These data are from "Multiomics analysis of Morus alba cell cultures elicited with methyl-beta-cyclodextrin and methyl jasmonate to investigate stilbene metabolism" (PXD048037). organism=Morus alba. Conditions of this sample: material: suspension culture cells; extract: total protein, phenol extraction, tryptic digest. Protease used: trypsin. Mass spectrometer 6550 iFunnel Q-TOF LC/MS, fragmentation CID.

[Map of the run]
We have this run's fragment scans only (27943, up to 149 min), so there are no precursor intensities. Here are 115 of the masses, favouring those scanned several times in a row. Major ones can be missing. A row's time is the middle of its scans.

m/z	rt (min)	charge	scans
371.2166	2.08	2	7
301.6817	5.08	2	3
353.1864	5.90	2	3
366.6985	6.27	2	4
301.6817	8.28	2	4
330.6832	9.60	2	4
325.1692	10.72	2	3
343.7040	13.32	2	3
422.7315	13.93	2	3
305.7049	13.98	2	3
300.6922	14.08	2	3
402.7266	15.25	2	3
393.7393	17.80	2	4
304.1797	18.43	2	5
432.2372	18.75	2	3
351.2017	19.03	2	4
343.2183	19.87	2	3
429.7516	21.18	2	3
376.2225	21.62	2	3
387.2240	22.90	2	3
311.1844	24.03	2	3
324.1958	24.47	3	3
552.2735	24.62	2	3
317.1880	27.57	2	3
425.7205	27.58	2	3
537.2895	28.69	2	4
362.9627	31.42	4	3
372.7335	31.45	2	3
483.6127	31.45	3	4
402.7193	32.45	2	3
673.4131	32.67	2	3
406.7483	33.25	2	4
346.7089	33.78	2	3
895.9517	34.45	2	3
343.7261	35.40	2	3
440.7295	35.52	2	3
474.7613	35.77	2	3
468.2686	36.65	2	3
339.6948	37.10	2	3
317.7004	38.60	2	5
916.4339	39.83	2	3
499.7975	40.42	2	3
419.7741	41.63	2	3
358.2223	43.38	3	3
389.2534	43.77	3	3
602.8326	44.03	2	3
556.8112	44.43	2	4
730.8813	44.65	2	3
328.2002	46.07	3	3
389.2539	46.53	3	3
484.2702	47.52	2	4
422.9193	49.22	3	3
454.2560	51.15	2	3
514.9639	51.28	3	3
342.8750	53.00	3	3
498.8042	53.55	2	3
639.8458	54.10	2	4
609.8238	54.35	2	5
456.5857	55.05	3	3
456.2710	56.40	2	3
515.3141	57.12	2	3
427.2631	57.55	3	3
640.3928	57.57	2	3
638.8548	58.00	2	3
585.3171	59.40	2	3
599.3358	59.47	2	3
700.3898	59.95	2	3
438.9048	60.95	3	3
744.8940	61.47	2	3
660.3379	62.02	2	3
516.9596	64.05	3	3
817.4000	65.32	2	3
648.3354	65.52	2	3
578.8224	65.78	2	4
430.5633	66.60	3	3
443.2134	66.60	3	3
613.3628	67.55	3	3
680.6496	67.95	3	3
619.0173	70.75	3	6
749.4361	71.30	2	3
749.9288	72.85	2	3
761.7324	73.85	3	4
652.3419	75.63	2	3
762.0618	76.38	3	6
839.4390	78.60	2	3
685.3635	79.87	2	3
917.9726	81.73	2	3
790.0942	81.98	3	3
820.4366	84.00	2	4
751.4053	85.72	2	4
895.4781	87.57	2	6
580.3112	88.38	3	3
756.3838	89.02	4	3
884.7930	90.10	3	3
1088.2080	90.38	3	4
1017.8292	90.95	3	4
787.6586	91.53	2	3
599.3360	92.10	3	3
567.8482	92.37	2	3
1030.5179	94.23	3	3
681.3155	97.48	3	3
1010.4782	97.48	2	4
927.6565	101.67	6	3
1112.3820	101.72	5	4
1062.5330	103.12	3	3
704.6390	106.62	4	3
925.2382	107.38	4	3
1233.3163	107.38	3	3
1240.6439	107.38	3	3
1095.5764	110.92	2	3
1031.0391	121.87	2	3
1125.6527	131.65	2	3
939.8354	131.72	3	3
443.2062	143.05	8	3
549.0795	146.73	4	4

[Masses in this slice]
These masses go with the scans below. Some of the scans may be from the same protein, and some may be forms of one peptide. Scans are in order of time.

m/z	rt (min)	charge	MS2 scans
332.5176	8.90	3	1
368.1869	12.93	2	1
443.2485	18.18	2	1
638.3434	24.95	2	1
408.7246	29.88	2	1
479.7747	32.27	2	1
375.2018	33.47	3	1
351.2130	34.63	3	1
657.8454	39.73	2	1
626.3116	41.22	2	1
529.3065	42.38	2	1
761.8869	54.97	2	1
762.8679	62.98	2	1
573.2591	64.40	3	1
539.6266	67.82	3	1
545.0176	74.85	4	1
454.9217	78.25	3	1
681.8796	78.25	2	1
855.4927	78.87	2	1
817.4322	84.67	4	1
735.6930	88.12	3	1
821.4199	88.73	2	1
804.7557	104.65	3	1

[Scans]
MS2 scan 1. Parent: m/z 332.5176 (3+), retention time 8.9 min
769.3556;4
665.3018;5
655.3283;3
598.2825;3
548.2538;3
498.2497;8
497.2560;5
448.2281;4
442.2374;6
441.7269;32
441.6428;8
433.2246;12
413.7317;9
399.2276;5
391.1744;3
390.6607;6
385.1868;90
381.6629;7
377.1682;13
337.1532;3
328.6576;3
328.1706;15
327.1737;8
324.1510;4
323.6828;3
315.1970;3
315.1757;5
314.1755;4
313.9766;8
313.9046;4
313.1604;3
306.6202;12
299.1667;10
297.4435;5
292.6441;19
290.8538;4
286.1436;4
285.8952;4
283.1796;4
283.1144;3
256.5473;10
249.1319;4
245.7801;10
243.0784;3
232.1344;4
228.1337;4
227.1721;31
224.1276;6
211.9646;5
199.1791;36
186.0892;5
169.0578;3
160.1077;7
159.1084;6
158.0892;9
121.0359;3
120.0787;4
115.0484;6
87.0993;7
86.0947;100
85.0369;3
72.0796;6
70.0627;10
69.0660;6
Possible sequences:
1. ILNASGHAGR, probability 98%
From: Mitochondrial import inner membrane translocase subunit TIM23-1 (L484_013469, W9QE41, Morus notabilis)
Peak annotations: 86.0947 (imm. L/I); 87.0993 (imm. L/I isotope); 199.1791 (a2); 227.1721 (b2); 228.1337 (int(LN)); 249.1319 (y5 2+); 292.6441 (y6 2+); 328.1706 (y7 2+); 385.1868 (y8 2+); 433.2246 (y9-NH3 2+); 441.7269 (y9 2+); 497.2560 (y5); 655.3283 (y7); 769.3556 (y8)

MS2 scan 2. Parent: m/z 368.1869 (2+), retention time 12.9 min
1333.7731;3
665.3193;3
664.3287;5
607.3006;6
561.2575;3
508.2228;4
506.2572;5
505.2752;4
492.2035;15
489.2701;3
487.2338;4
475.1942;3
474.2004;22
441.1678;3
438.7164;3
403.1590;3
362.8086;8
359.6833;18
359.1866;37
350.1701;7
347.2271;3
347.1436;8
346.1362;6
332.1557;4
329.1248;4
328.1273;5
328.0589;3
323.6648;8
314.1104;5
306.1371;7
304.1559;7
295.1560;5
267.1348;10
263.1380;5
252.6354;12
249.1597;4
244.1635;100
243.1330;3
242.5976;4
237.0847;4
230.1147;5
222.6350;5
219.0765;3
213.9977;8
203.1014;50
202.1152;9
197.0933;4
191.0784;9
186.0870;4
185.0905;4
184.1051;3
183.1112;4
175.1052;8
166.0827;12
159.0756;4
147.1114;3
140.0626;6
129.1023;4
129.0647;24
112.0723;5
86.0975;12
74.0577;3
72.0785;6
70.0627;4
Possible sequences:
1. AGTFDPK, probability 99%
From: Malate dehydrogenase (L484_016089, W9RYI8, Morus notabilis)
Peak annotations: 70.0627 (imm. P); 129.0647 (b2); 129.1023 (y1-H2O); 147.1114 (y1); 159.0756 (int(GT)); 202.1152 (a3); 230.1147 (b3); 244.1635 (y2); 304.1559 (y5 2+); 323.6648 (y6-H2O 2+); 359.1866 (y3); 474.2004 (b5-H2O); 492.2035 (b5); 506.2572 (y4); 607.3006 (y5); 664.3287 (y6)

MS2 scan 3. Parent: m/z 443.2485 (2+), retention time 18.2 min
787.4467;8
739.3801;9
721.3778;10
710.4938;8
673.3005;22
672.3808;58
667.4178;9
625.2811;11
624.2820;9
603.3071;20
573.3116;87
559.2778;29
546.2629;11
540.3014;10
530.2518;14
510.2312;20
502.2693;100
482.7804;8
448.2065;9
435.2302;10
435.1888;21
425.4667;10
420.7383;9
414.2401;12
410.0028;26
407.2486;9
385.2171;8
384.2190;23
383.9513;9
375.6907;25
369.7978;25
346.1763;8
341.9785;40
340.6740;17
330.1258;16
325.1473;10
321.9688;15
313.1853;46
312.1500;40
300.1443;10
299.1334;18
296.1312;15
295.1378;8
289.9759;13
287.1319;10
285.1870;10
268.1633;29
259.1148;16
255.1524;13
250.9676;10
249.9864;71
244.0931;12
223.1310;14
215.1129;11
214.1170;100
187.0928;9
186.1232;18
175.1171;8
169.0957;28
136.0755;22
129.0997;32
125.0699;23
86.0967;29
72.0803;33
Possible sequences:
1. VNVAGVNGR, probability 98%
From: RNA and export factor-binding protein 2 (L484_027188, W9S960, Morus notabilis)
Peak annotations: 72.0803 (imm. V); 175.1171 (y1); 186.1232 (a2); 214.1170 (b2); 215.1129 (y2-NH3); 223.1310 (y4 2+); 285.1870 (a3); 313.1853 (b3); 346.1763 (y3); 384.2190 (b4); 502.2693 (y5); 540.3014 (b6); 573.3116 (y6); 672.3808 (y7)

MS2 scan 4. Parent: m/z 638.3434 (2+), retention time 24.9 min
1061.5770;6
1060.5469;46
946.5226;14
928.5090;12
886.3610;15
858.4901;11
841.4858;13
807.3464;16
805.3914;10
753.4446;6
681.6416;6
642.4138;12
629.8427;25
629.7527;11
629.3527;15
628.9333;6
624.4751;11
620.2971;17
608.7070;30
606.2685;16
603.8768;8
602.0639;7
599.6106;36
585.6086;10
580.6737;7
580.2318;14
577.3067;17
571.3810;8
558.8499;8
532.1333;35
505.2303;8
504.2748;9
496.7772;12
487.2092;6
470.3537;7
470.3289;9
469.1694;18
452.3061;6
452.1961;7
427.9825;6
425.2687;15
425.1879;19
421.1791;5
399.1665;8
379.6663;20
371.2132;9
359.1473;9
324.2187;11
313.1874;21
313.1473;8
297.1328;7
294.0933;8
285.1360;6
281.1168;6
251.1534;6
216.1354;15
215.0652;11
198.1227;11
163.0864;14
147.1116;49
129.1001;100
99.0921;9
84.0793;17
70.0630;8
Possible sequences:
1. SKDSSEATPLLK, probability 99%
From: Mitochondrial pyruvate carrier (L484_012453, W9R8X9, Morus notabilis)
Peak annotations: 70.0630 (imm. P); 84.0793 (imm. K-NH3); 129.1001 (y1-H2O); 147.1116 (y1); 198.1227 (b2-H2O); 216.1354 (b2); 313.1473 (b3-H2O); 470.3289 (y4); 487.2092 (b5-H2O); 505.2303 (b5); 571.3810 (y5); 642.4138 (y6); 753.4446 (y7-H2O); 858.4901 (y8); 928.5090 (y9-NH3); 1060.5469 (y10)

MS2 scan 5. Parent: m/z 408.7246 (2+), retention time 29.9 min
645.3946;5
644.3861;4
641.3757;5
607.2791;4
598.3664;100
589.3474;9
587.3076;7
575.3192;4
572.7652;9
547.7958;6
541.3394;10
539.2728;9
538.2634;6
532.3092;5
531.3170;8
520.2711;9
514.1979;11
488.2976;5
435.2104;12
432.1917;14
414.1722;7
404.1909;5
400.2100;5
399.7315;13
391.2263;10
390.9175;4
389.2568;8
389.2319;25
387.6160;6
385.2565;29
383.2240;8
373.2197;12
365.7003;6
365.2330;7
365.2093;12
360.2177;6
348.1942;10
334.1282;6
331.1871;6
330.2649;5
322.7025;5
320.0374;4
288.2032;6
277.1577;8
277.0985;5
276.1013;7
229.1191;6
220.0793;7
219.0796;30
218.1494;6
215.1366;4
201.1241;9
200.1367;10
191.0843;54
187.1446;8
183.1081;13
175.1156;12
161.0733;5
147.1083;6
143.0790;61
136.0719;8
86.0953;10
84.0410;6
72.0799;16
Possible sequences:
1. SMGGVPIR, probability 98%
From: Polyadenylate-binding protein (L484_007218, W9QTQ3, Morus notabilis)
Peak annotations: 72.0799 (imm. V); 86.0953 (imm. L/I); 191.0843 (a2); 219.0796 (b2); 276.1013 (b3); 288.2032 (y2); 365.2093 (y7 2+); 385.2565 (y3); 400.2100 (precursor-NH3 2+); 432.1917 (b5); 598.3664 (y6)

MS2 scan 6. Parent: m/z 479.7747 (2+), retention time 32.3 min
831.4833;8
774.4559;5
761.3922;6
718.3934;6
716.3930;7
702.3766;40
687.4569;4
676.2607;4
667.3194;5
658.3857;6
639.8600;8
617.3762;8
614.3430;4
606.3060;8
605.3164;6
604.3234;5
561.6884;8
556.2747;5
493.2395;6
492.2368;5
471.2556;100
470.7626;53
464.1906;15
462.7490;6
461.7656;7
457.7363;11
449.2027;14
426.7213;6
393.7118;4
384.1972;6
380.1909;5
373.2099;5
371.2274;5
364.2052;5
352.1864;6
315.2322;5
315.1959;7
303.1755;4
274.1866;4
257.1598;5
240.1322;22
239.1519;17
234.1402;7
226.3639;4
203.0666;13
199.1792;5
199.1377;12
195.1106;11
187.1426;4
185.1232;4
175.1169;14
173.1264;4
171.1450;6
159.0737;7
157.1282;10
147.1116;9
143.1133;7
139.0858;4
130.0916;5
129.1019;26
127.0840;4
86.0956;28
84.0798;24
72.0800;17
Possible sequences: not identified

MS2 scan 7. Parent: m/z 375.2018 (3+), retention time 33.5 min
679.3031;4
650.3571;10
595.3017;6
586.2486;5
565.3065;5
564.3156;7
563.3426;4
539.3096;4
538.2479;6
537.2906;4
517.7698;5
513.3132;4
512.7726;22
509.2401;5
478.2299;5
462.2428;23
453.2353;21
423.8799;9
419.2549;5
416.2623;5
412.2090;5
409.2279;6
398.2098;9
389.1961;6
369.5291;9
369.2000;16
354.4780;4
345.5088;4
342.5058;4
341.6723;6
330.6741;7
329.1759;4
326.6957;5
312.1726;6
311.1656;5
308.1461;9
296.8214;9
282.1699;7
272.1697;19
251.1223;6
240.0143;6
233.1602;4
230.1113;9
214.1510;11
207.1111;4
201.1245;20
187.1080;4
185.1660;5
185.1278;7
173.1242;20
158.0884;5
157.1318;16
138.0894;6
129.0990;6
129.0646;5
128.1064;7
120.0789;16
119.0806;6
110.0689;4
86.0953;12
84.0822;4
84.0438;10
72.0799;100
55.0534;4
Possible sequences:
1. VTQLSWHPR, probability 90%
From: procollagen-proline 4-dioxygenase (L484_010487, W9RBH2, Morus notabilis)
Peak annotations: 72.0799 (imm. V); 84.0438 (imm. Q-NH3); 86.0953 (imm. L/I); 110.0689 (imm. H); 158.0884 (y1-NH3); 173.1242 (a2); 201.1245 (b2); 230.1113 (int(TQ)); 272.1697 (y2); 311.1656 (b3-H2O); 329.1759 (b3); 341.6723 (y5 2+); 369.2000 (precursor-H2O 3+); 369.5291 (precursor-NH3 3+); 398.2098 (y6 2+); 409.2279 (y3); 453.2353 (y7-H2O 2+); 462.2428 (y7 2+); 512.7726 (y8 2+); 595.3017 (y4)

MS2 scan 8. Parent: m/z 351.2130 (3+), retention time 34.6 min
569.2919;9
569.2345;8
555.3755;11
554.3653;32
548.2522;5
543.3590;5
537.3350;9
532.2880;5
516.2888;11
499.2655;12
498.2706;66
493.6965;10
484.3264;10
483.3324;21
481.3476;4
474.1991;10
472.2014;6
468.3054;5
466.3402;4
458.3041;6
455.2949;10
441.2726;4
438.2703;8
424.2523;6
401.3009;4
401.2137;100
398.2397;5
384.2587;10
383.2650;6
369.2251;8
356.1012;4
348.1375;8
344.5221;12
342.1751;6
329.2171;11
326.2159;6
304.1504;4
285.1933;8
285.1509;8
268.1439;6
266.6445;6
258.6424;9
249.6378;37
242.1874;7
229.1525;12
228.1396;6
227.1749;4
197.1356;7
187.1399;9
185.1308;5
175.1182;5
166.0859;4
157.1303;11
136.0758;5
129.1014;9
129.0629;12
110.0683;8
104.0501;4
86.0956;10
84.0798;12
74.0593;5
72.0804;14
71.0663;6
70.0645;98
Possible sequences:
1. IK[Carbamyl]VVAPPER, probability 55%
2. [Carbamyl]-IKVVAPPER, probability 30%
From: Actin 1 (ACT1, E7D7Z5, Morus alba), if the peptide is right
Peak annotations (first sequence): 70.0645 (imm. P); 71.0663 (imm. P isotope); 72.0804 (imm. V); 86.0956 (imm. L/I); 175.1182 (y1); 249.6378 (y4 2+); 285.1509 (y5 2+); 285.1933 (b2); 326.2159 (b6 2+); 384.2587 (b3); 401.2137 (y3); 483.3324 (b4); 498.2706 (y4); 537.3350 (b5-NH3); 554.3653 (b5)

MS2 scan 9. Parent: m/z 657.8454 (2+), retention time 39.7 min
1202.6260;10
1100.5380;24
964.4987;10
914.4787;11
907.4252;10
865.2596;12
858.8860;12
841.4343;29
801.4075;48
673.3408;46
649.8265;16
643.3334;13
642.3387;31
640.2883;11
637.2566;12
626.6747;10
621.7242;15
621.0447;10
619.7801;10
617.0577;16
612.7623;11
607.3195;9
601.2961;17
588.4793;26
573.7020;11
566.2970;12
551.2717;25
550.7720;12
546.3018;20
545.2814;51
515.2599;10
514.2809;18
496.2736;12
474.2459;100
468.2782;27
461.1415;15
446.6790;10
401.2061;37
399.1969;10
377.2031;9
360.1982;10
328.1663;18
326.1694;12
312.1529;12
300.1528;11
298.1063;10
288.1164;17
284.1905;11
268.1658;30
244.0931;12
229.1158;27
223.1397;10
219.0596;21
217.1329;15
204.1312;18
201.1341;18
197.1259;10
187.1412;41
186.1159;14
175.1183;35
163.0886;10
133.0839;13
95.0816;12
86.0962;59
Possible sequences:
1. ITADLQQAPAMR, probability 99%
From: Protein FLX-like 1 (L484_017501, W9R1J6, Morus notabilis)
Peak annotations: 86.0962 (imm. L/I); 175.1183 (y1); 187.1412 (a2); 197.1259 (b2-H2O); 229.1158 (int(DL)); 268.1658 (b3-H2O); 288.1164 (int(TAD)); 300.1528 (int(ADL)); 401.2061 (b4); 474.2459 (y4); 496.2736 (b5-H2O); 514.2809 (b5); 515.2599 (y9 2+); 545.2814 (y5); 550.7720 (y10 2+); 601.2961 (y11 2+); 642.3387 (b6); 673.3408 (y6); 801.4075 (y7); 841.4343 (b8); 914.4787 (y8); 1100.5380 (y10)

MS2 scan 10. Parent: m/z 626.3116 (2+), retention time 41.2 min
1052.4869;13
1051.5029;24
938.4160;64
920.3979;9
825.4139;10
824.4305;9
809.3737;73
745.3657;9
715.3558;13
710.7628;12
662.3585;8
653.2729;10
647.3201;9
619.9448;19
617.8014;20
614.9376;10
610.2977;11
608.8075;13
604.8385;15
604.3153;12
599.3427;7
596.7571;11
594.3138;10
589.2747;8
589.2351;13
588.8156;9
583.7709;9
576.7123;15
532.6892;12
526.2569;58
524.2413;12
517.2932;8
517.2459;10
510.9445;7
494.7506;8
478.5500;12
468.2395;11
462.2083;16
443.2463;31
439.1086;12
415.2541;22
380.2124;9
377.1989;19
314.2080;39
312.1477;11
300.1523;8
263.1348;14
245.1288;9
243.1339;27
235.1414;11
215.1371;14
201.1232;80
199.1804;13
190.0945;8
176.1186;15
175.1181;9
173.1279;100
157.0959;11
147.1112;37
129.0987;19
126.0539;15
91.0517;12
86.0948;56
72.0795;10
Possible sequences:
1. SLLEGVEM[Oxidation]TEK, probability 99%
From: Mitochondrial pyruvate carrier (L484_012453, W9R8X9, Morus notabilis)
Peak annotations: 72.0795 (imm. V); 86.0948 (imm. L/I); 147.1112 (y1); 157.0959 (int(GV)); 173.1279 (a2); 201.1232 (b2); 243.1339 (int(LE)); 314.2080 (b3); 377.1989 (y3); 415.2541 (a4); 443.2463 (b4); 517.2459 (y9-H2O 2+); 524.2413 (y4); 526.2569 (y9 2+); 594.3138 (precursor-CH4SO 2+); 599.3427 (b6); 617.8014 (precursor-NH3 2+); 653.2729 (y5); 809.3737 (y7); 920.3979 (y8-H2O); 938.4160 (y8); 1051.5029 (y9)

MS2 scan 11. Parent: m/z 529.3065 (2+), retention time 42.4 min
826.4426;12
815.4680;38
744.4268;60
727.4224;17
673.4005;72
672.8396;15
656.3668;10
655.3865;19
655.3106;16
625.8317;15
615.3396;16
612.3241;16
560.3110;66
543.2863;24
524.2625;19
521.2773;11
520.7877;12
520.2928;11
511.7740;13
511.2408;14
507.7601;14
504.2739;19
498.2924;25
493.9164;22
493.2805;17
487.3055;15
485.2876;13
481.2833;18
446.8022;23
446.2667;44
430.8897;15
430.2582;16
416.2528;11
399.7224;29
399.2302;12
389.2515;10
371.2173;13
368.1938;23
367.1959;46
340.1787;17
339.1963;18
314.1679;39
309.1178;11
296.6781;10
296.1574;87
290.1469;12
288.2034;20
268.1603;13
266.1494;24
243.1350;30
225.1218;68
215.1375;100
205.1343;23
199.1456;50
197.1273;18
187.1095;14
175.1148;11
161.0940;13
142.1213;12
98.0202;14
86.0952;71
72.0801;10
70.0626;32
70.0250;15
Possible sequences:
1. ELAALNGTIR, probability 99%
From: Branchpoint-bridging protein (L484_015498, W9RS15, Morus notabilis)
Peak annotations: 86.0952 (imm. L/I); 175.1148 (y1); 215.1375 (a2); 225.1218 (b2-H2O); 243.1350 (b2); 288.2034 (y2); 296.1574 (b3-H2O); 314.1679 (b3); 367.1959 (b4-H2O); 389.2515 (y3); 399.2302 (y8-H2O 2+); 399.7224 (y8-NH3 2+); 446.2667 (y4); 498.2924 (b5); 520.2928 (precursor-H2O 2+); 520.7877 (precursor-NH3 2+); 543.2863 (y5-NH3); 560.3110 (y5); 612.3241 (b6); 655.3865 (y6-H2O); 656.3668 (y6-NH3); 673.4005 (y6); 727.4224 (y7-NH3); 744.4268 (y7); 815.4680 (y8)

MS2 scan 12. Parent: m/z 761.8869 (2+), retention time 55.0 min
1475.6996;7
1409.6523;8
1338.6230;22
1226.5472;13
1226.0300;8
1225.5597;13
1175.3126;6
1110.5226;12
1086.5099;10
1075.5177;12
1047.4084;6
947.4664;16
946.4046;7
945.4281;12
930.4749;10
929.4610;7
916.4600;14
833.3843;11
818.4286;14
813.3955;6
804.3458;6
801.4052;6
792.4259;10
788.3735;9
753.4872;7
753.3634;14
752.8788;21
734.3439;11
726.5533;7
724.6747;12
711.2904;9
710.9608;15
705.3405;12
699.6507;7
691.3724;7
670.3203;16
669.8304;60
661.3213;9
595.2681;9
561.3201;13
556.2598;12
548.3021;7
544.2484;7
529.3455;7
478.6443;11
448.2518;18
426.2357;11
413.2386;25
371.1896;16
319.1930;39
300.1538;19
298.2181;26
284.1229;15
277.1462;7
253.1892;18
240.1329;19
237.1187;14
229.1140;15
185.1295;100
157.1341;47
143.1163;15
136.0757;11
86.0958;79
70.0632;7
Possible sequences:
1. IALDYEQELETAK, probability 99%
From: a variant or close relative of Actin 1 (ACT1, E7D7Z5, Morus alba)
Peak annotations: 86.0958 (imm. L/I); 136.0757 (imm. Y); 157.1341 (a2); 185.1295 (b2); 298.2181 (b3); 300.1538 (int(ALD)); 319.1930 (y3); 371.1896 (int(QEL)); 413.2386 (b4); 561.3201 (y5); 661.3213 (y11-NH3 2+); 669.8304 (y11 2+); 705.3405 (b6); 752.8788 (precursor-H2O 2+); 753.3634 (precursor-NH3 2+); 801.4052 (y7-NH3); 818.4286 (y7); 929.4610 (y8-H2O); 945.4281 (b8-NH3); 947.4664 (y8); 1075.5177 (b9); 1110.5226 (y9); 1225.5597 (y10); 1338.6230 (y11); 1409.6523 (y12)

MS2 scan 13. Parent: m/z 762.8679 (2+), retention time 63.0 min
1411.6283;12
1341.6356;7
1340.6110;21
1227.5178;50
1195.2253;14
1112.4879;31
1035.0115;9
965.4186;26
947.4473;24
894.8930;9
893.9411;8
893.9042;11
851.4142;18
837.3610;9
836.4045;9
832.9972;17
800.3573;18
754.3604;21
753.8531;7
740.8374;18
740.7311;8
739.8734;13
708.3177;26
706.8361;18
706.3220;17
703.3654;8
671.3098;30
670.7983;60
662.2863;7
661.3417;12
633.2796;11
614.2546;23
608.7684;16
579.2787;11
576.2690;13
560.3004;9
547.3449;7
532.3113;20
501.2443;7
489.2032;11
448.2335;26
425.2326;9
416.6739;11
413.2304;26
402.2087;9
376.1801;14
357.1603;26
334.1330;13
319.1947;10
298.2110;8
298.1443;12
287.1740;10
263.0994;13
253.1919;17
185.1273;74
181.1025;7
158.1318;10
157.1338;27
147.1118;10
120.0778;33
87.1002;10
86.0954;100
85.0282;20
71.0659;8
Possible sequences:
1. IALDFEQEMETAK, probability 98%
From: a variant or close relative of Actin 1 (ACT1, E7D7Z5, Morus alba)
Peak annotations: 86.0954 (imm. L/I); 87.1002 (imm. L/I isotope); 120.0778 (imm. F); 147.1118 (y1); 157.1338 (a2); 185.1273 (b2); 263.0994 (int(DF)); 298.2110 (b3); 319.1947 (y3); 413.2304 (b4); 448.2335 (y4); 532.3113 (a5); 560.3004 (b5); 579.2787 (y5); 614.2546 (y10 2+); 662.2863 (y11-NH3 2+); 670.7983 (y11 2+); 706.3220 (y12 2+); 708.3177 (y6); 753.8531 (precursor-H2O 2+); 754.3604 (precursor-NH3 2+); 965.4186 (y8); 1112.4879 (y9); 1227.5178 (y10); 1340.6110 (y11); 1411.6283 (y12)

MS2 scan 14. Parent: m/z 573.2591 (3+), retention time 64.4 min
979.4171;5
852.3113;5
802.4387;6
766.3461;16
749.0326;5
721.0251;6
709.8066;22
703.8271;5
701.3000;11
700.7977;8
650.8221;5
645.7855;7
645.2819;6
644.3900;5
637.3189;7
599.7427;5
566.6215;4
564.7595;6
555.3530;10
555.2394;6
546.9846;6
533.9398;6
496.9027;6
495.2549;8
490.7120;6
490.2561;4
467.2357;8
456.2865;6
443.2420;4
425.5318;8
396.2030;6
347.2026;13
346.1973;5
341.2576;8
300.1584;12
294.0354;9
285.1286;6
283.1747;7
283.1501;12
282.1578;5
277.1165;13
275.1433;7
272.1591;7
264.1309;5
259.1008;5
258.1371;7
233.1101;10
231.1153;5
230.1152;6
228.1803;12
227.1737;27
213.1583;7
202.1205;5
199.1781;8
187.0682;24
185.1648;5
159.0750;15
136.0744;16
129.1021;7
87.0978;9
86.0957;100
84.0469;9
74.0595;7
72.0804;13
Possible sequences:
1. DAIEFYGDFDGGFHK, probability 90%
From: Glutaredoxin-dependent peroxiredoxin (L484_007342, W9QVC2, Morus notabilis)
Peak annotations: 74.0595 (y1 2+); 86.0957 (imm. L/I); 87.0978 (imm. L/I isotope); 129.1021 (y1-H2O); 136.0744 (imm. Y); 159.0750 (a2); 187.0682 (b2); 272.1591 (a3); 300.1584 (b3); 645.2819 (y11 2+); 645.7855 (y11 2+ isotope); 700.7977 (y12-H2O 2+); 701.3000 (y12-NH3 2+); 709.8066 (y12 2+); 766.3461 (y13 2+); 979.4171 (y9)

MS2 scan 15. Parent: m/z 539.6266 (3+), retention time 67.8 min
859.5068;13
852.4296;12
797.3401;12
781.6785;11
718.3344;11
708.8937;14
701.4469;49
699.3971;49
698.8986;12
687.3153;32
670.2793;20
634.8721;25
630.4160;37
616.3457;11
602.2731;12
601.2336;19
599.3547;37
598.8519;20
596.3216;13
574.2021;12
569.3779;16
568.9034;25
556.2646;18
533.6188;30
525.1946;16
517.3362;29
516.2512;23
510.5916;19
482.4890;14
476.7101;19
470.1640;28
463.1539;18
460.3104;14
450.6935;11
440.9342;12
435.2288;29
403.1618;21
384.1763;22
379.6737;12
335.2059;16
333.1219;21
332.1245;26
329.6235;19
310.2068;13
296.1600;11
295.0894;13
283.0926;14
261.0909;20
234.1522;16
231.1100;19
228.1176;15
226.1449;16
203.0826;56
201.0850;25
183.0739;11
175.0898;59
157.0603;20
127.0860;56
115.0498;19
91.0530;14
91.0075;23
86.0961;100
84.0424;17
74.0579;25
Possible sequences:
1. AMEAIGNAGTAIGILSK, probability 99%
From: Proteasome subunit alpha type (L484_017207, W9R3I6, Morus notabilis)
Peak annotations: 86.0961 (imm. L/I); 175.0898 (a2); 183.0739 (int(EA-H2O)); 201.0850 (int(EA)); 203.0826 (b2); 261.0909 (int(ME)); 332.1245 (b3); 403.1618 (b4); 460.3104 (y4); 516.2512 (b5); 517.3362 (y5); 533.6188 (precursor-H2O 3+); 598.8519 (y13-H2O 2+); 599.3547 (y13-NH3 2+); 630.4160 (y6); 634.8721 (y14-NH3 2+); 670.2793 (b7-NH3); 687.3153 (b7); 698.8986 (y15-H2O 2+); 699.3971 (y15-NH3 2+); 701.4469 (y7); 859.5068 (y9)

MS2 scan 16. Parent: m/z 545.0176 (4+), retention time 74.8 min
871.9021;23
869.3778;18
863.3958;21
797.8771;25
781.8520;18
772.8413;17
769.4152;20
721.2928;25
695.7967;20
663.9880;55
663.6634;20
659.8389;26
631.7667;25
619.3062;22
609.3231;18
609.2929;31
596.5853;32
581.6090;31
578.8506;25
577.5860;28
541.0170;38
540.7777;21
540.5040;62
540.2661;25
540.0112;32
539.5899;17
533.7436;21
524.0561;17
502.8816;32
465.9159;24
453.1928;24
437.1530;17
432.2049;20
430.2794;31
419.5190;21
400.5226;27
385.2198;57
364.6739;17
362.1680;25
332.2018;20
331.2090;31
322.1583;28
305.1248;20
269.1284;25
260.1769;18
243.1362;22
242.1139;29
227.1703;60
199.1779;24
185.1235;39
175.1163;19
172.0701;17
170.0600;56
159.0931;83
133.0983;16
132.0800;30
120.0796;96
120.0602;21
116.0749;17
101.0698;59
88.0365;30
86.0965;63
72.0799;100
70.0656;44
Possible sequences: no peptide assigned

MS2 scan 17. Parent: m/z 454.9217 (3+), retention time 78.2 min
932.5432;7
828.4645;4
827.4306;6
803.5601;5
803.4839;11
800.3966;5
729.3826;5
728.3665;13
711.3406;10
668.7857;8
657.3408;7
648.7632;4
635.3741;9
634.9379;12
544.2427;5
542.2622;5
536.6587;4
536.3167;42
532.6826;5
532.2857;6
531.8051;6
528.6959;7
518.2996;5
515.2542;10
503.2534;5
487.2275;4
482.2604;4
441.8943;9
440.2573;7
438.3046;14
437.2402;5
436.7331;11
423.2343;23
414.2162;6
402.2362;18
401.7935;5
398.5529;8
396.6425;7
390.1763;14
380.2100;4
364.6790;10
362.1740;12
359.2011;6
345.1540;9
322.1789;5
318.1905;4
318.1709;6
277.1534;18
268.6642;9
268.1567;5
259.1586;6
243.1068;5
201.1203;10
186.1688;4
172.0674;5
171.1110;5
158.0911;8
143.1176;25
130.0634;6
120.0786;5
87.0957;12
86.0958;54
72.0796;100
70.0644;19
Possible sequences:
1. GLFNGAPAVITFR, probability 99%
From: Translocon-associated protein subunit beta (L484_008714, W9R8U7, Morus notabilis)
Peak annotations: 70.0644 (imm. P); 72.0796 (imm. V); 86.0958 (imm. L/I); 120.0786 (imm. F); 143.1176 (a2); 158.0911 (y1-NH3); 171.1110 (b2); 243.1068 (int(NGA)); 268.6642 (y4 2+); 390.1763 (int(FNGA)); 402.2362 (y7 2+); 414.2162 (b4-H2O); 423.2343 (y3); 518.2996 (y4-H2O); 536.3167 (y4); 542.2622 (b6-H2O); 657.3408 (b7); 711.3406 (b8-NH3); 728.3665 (b8); 803.4839 (y7); 827.4306 (b9)

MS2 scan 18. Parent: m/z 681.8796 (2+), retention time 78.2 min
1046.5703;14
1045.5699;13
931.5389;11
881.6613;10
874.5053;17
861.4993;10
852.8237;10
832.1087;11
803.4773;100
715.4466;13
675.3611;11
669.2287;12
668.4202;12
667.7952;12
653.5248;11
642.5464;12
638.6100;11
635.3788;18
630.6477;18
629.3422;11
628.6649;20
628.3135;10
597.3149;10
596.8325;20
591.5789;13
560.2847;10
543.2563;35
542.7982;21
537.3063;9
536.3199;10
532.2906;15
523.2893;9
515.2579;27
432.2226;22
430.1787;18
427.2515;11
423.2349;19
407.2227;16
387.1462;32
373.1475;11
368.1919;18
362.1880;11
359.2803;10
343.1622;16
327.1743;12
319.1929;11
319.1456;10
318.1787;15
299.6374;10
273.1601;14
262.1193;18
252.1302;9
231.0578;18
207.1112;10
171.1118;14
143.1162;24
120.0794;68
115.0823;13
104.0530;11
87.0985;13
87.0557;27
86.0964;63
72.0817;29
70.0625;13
The same neutral mass as scan 17, in a different charge state and at about the same time. The peaks in common include scan 17's b2, y3, y4 and y7.
Possible sequences:
1. GLFNGAPAVITFR, probability 99%
From: Translocon-associated protein subunit beta (L484_008714, W9R8U7, Morus notabilis)
Peak annotations: 70.0625 (imm. P); 72.0817 (imm. V); 86.0964 (imm. L/I); 87.0557 (imm. N); 87.0985 (imm. L/I isotope); 120.0794 (imm. F); 143.1162 (a2); 171.1118 (b2); 262.1193 (int(FN)); 318.1787 (b3); 423.2349 (y3); 432.2226 (b4); 523.2893 (y10 2+); 536.3199 (y4); 543.2563 (b6-NH3); 560.2847 (b6); 596.8325 (y11 2+); 635.3788 (y5); 803.4773 (y7); 874.5053 (y8); 931.5389 (y9); 1045.5699 (y10); 1046.5703 (y10 isotope)

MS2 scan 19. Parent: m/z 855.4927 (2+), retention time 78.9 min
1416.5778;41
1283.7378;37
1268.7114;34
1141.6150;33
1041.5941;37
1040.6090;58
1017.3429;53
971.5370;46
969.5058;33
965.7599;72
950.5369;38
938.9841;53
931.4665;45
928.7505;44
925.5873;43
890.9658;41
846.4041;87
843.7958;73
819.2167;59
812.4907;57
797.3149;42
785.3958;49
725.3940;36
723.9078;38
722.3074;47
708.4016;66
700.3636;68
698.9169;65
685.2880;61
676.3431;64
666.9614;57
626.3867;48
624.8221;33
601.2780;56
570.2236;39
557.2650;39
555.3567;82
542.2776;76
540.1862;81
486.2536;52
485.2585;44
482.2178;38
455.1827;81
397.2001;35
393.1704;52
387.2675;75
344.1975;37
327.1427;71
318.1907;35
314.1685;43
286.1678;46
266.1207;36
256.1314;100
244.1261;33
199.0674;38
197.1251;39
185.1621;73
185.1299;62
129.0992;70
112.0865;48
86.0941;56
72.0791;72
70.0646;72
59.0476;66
Possible sequences: none found

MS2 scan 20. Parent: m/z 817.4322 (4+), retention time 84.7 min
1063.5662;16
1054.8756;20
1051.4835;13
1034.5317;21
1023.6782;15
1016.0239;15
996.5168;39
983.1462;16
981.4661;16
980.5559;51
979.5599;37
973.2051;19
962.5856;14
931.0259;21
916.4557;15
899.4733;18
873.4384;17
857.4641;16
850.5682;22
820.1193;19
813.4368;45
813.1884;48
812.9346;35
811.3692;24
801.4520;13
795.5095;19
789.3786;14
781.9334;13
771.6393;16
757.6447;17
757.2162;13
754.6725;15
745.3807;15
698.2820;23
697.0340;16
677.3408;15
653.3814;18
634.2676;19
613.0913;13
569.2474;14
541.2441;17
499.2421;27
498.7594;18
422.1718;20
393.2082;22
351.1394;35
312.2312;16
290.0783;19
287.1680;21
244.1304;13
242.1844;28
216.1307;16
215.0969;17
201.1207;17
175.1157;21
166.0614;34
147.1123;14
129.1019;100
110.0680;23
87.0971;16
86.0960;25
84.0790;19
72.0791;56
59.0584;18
Possible sequences:
1. [Formyl]-HNAAFELPDASKPPGTVAIVLKPGYVLYDR, probability 40%
From: Mitochondrial pyruvate carrier (L484_012453, W9R8X9, Morus notabilis), if the peptide is right
Peak annotations: 72.0791 (imm. V); 84.0790 (imm. K-NH3); 86.0960 (imm. L/I); 110.0680 (imm. H); 166.0614 (b1); 175.1157 (y1); 287.1680 (int(ASK)); 351.1394 (b3); 422.1718 (b4); 569.2474 (b5); 653.3814 (y18 3+); 698.2820 (b6); 811.3692 (b7); 812.9346 (precursor-H2O 4+); 813.1884 (precursor-NH3 4+); 813.4368 (precursor-NH3 4+ isotope); 916.4557 (b18 2+); 931.0259 (y17 2+); 979.5599 (y18 2+)

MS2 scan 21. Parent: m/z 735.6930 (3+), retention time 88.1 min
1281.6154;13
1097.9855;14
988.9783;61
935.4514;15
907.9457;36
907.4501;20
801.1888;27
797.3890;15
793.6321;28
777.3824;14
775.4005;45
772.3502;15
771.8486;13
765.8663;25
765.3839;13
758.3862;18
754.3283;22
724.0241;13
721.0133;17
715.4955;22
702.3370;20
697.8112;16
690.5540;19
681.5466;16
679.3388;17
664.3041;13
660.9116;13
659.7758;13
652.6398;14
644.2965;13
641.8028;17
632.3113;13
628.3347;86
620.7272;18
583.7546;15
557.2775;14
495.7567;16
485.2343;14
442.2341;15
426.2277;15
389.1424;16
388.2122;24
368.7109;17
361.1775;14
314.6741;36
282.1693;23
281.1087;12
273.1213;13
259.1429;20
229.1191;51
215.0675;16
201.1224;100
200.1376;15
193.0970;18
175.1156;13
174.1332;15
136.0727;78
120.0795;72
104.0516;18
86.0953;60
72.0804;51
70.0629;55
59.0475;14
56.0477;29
Possible sequences: no peptide assigned

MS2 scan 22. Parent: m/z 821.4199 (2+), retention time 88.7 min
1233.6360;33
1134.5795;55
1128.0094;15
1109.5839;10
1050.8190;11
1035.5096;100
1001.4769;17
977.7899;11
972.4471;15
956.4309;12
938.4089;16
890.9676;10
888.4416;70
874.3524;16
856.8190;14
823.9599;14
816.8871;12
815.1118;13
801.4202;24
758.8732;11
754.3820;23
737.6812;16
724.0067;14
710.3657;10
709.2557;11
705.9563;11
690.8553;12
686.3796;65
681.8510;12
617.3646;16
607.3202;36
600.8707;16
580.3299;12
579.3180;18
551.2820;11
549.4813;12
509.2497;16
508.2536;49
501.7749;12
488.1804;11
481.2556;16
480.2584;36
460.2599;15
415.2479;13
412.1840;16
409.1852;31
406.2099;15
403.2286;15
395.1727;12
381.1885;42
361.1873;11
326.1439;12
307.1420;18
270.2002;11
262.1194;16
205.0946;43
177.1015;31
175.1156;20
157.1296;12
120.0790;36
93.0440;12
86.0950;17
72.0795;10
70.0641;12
Possible sequences: no confident match

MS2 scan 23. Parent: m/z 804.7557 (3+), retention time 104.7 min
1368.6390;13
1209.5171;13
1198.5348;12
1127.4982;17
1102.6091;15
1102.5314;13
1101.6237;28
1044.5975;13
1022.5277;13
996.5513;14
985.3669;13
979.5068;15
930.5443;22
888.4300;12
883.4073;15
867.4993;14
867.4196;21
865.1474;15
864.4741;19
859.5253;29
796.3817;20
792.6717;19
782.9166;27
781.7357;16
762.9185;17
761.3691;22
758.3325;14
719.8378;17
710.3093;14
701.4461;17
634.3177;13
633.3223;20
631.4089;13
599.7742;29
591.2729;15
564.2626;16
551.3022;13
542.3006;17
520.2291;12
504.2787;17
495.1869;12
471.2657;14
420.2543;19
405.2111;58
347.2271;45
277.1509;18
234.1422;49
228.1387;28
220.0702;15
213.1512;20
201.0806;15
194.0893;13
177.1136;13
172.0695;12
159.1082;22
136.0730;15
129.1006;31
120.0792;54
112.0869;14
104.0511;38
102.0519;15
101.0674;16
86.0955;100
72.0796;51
Against scan 15, the neutral mass is about 795.39 Da heavier. Shared peaks include scan 15's y7 and y9. Shifted by that mass: that scan's b3 to 1127.4982 (b9 here), b4 to 1198.5348 (b10 here).
Possible sequences:
1. LYQVEYAMEAIGNAGTAIGILSK, probability 99%
From: Proteasome subunit alpha type (L484_017207, W9R3I6, Morus notabilis)
Peak annotations: 72.0796 (imm. V); 86.0955 (imm. L/I); 104.0511 (imm. M); 129.1006 (y1-H2O); 136.0730 (imm. Y); 172.0695 (int(GN)); 234.1422 (y2); 277.1509 (b2); 347.2271 (y3); 405.2111 (b3); 495.1869 (int(EYAM)); 504.2787 (b4); 542.3006 (y12-H2O 2+); 633.3223 (b5); 701.4461 (y7); 796.3817 (b6); 859.5253 (y9); 867.4196 (b7); 930.5443 (y10); 1044.5975 (y11); 1101.6237 (y12); 1127.4982 (b9); 1198.5348 (b10); 1368.6390 (b12)

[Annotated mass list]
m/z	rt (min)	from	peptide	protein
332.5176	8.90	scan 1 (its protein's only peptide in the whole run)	ILNASGHAGR	Mitochondrial import inner membrane translocase subunit TIM23-1 (W9QE41) (rests on one peptide)
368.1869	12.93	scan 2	AGTFDPK	Malate dehydrogenase (W9RYI8)
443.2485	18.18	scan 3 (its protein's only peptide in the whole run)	VNVAGVNGR	RNA and export factor-binding protein 2 (W9S960) (rests on one peptide)
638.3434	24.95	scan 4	SKDSSEATPLLK	Mitochondrial pyruvate carrier (W9R8X9)
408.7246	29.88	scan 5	SMGGVPIR	Polyadenylate-binding protein (W9QTQ3)
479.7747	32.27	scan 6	no label	-
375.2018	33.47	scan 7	VTQLSWHPR	procollagen-proline 4-dioxygenase (W9RBH2)
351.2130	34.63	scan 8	IK[Carbamyl]VVAPPER (uncertain)	ACT1, if the peptide is right
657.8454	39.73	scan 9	ITADLQQAPAMR	Protein FLX-like 1 (W9R1J6)
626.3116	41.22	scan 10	SLLEGVEM[Oxidation]TEK	Mitochondrial pyruvate carrier (W9R8X9)
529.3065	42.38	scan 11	ELAALNGTIR	Branchpoint-bridging protein (W9RS15)
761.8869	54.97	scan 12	IALDYEQELETAK	a variant or close relative of ACT1
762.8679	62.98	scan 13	IALDFEQEMETAK	a variant or close relative of ACT1
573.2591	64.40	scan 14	DAIEFYGDFDGGFHK	Glutaredoxin-dependent peroxiredoxin (W9QVC2)
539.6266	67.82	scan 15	AMEAIGNAGTAIGILSK	Proteasome subunit alpha type (W9R3I6)
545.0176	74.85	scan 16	no label	-
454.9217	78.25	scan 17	GLFNGAPAVITFR	Translocon-associated protein subunit beta (W9R8U7)
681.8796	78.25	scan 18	GLFNGAPAVITFR	Translocon-associated protein subunit beta (W9R8U7)
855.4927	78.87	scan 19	no label	-
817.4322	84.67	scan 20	[Formyl]-HNAAFELPDASKPPGTVAIVLKPGYVLYDR (only a guess)	Mitochondrial pyruvate carrier (W9R8X9), if the peptide is right
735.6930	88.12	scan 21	no label	-
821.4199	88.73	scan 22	no label	-
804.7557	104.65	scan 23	LYQVEYAMEAIGNAGTAIGILSK	Proteasome subunit alpha type (W9R3I6)

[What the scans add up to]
- Scans 4 and 10: 2 peptides of Mitochondrial pyruvate carrier (L484_012453, W9R8X9, Morus notabilis). These scans cover residues 307-329 of its 405 residues. Scan 20 may belong here too.
- Scans 12 and 13: 2 peptides of Actin 1 (ACT1, E7D7Z5, Morus alba) or of its close relatives. Scan 8 may belong here too.
- Scans 15 and 23: 2 peptides of Proteasome subunit alpha type (L484_017207, W9R3I6, Morus notabilis). These scans cover residues 18-40 of its 250 residues.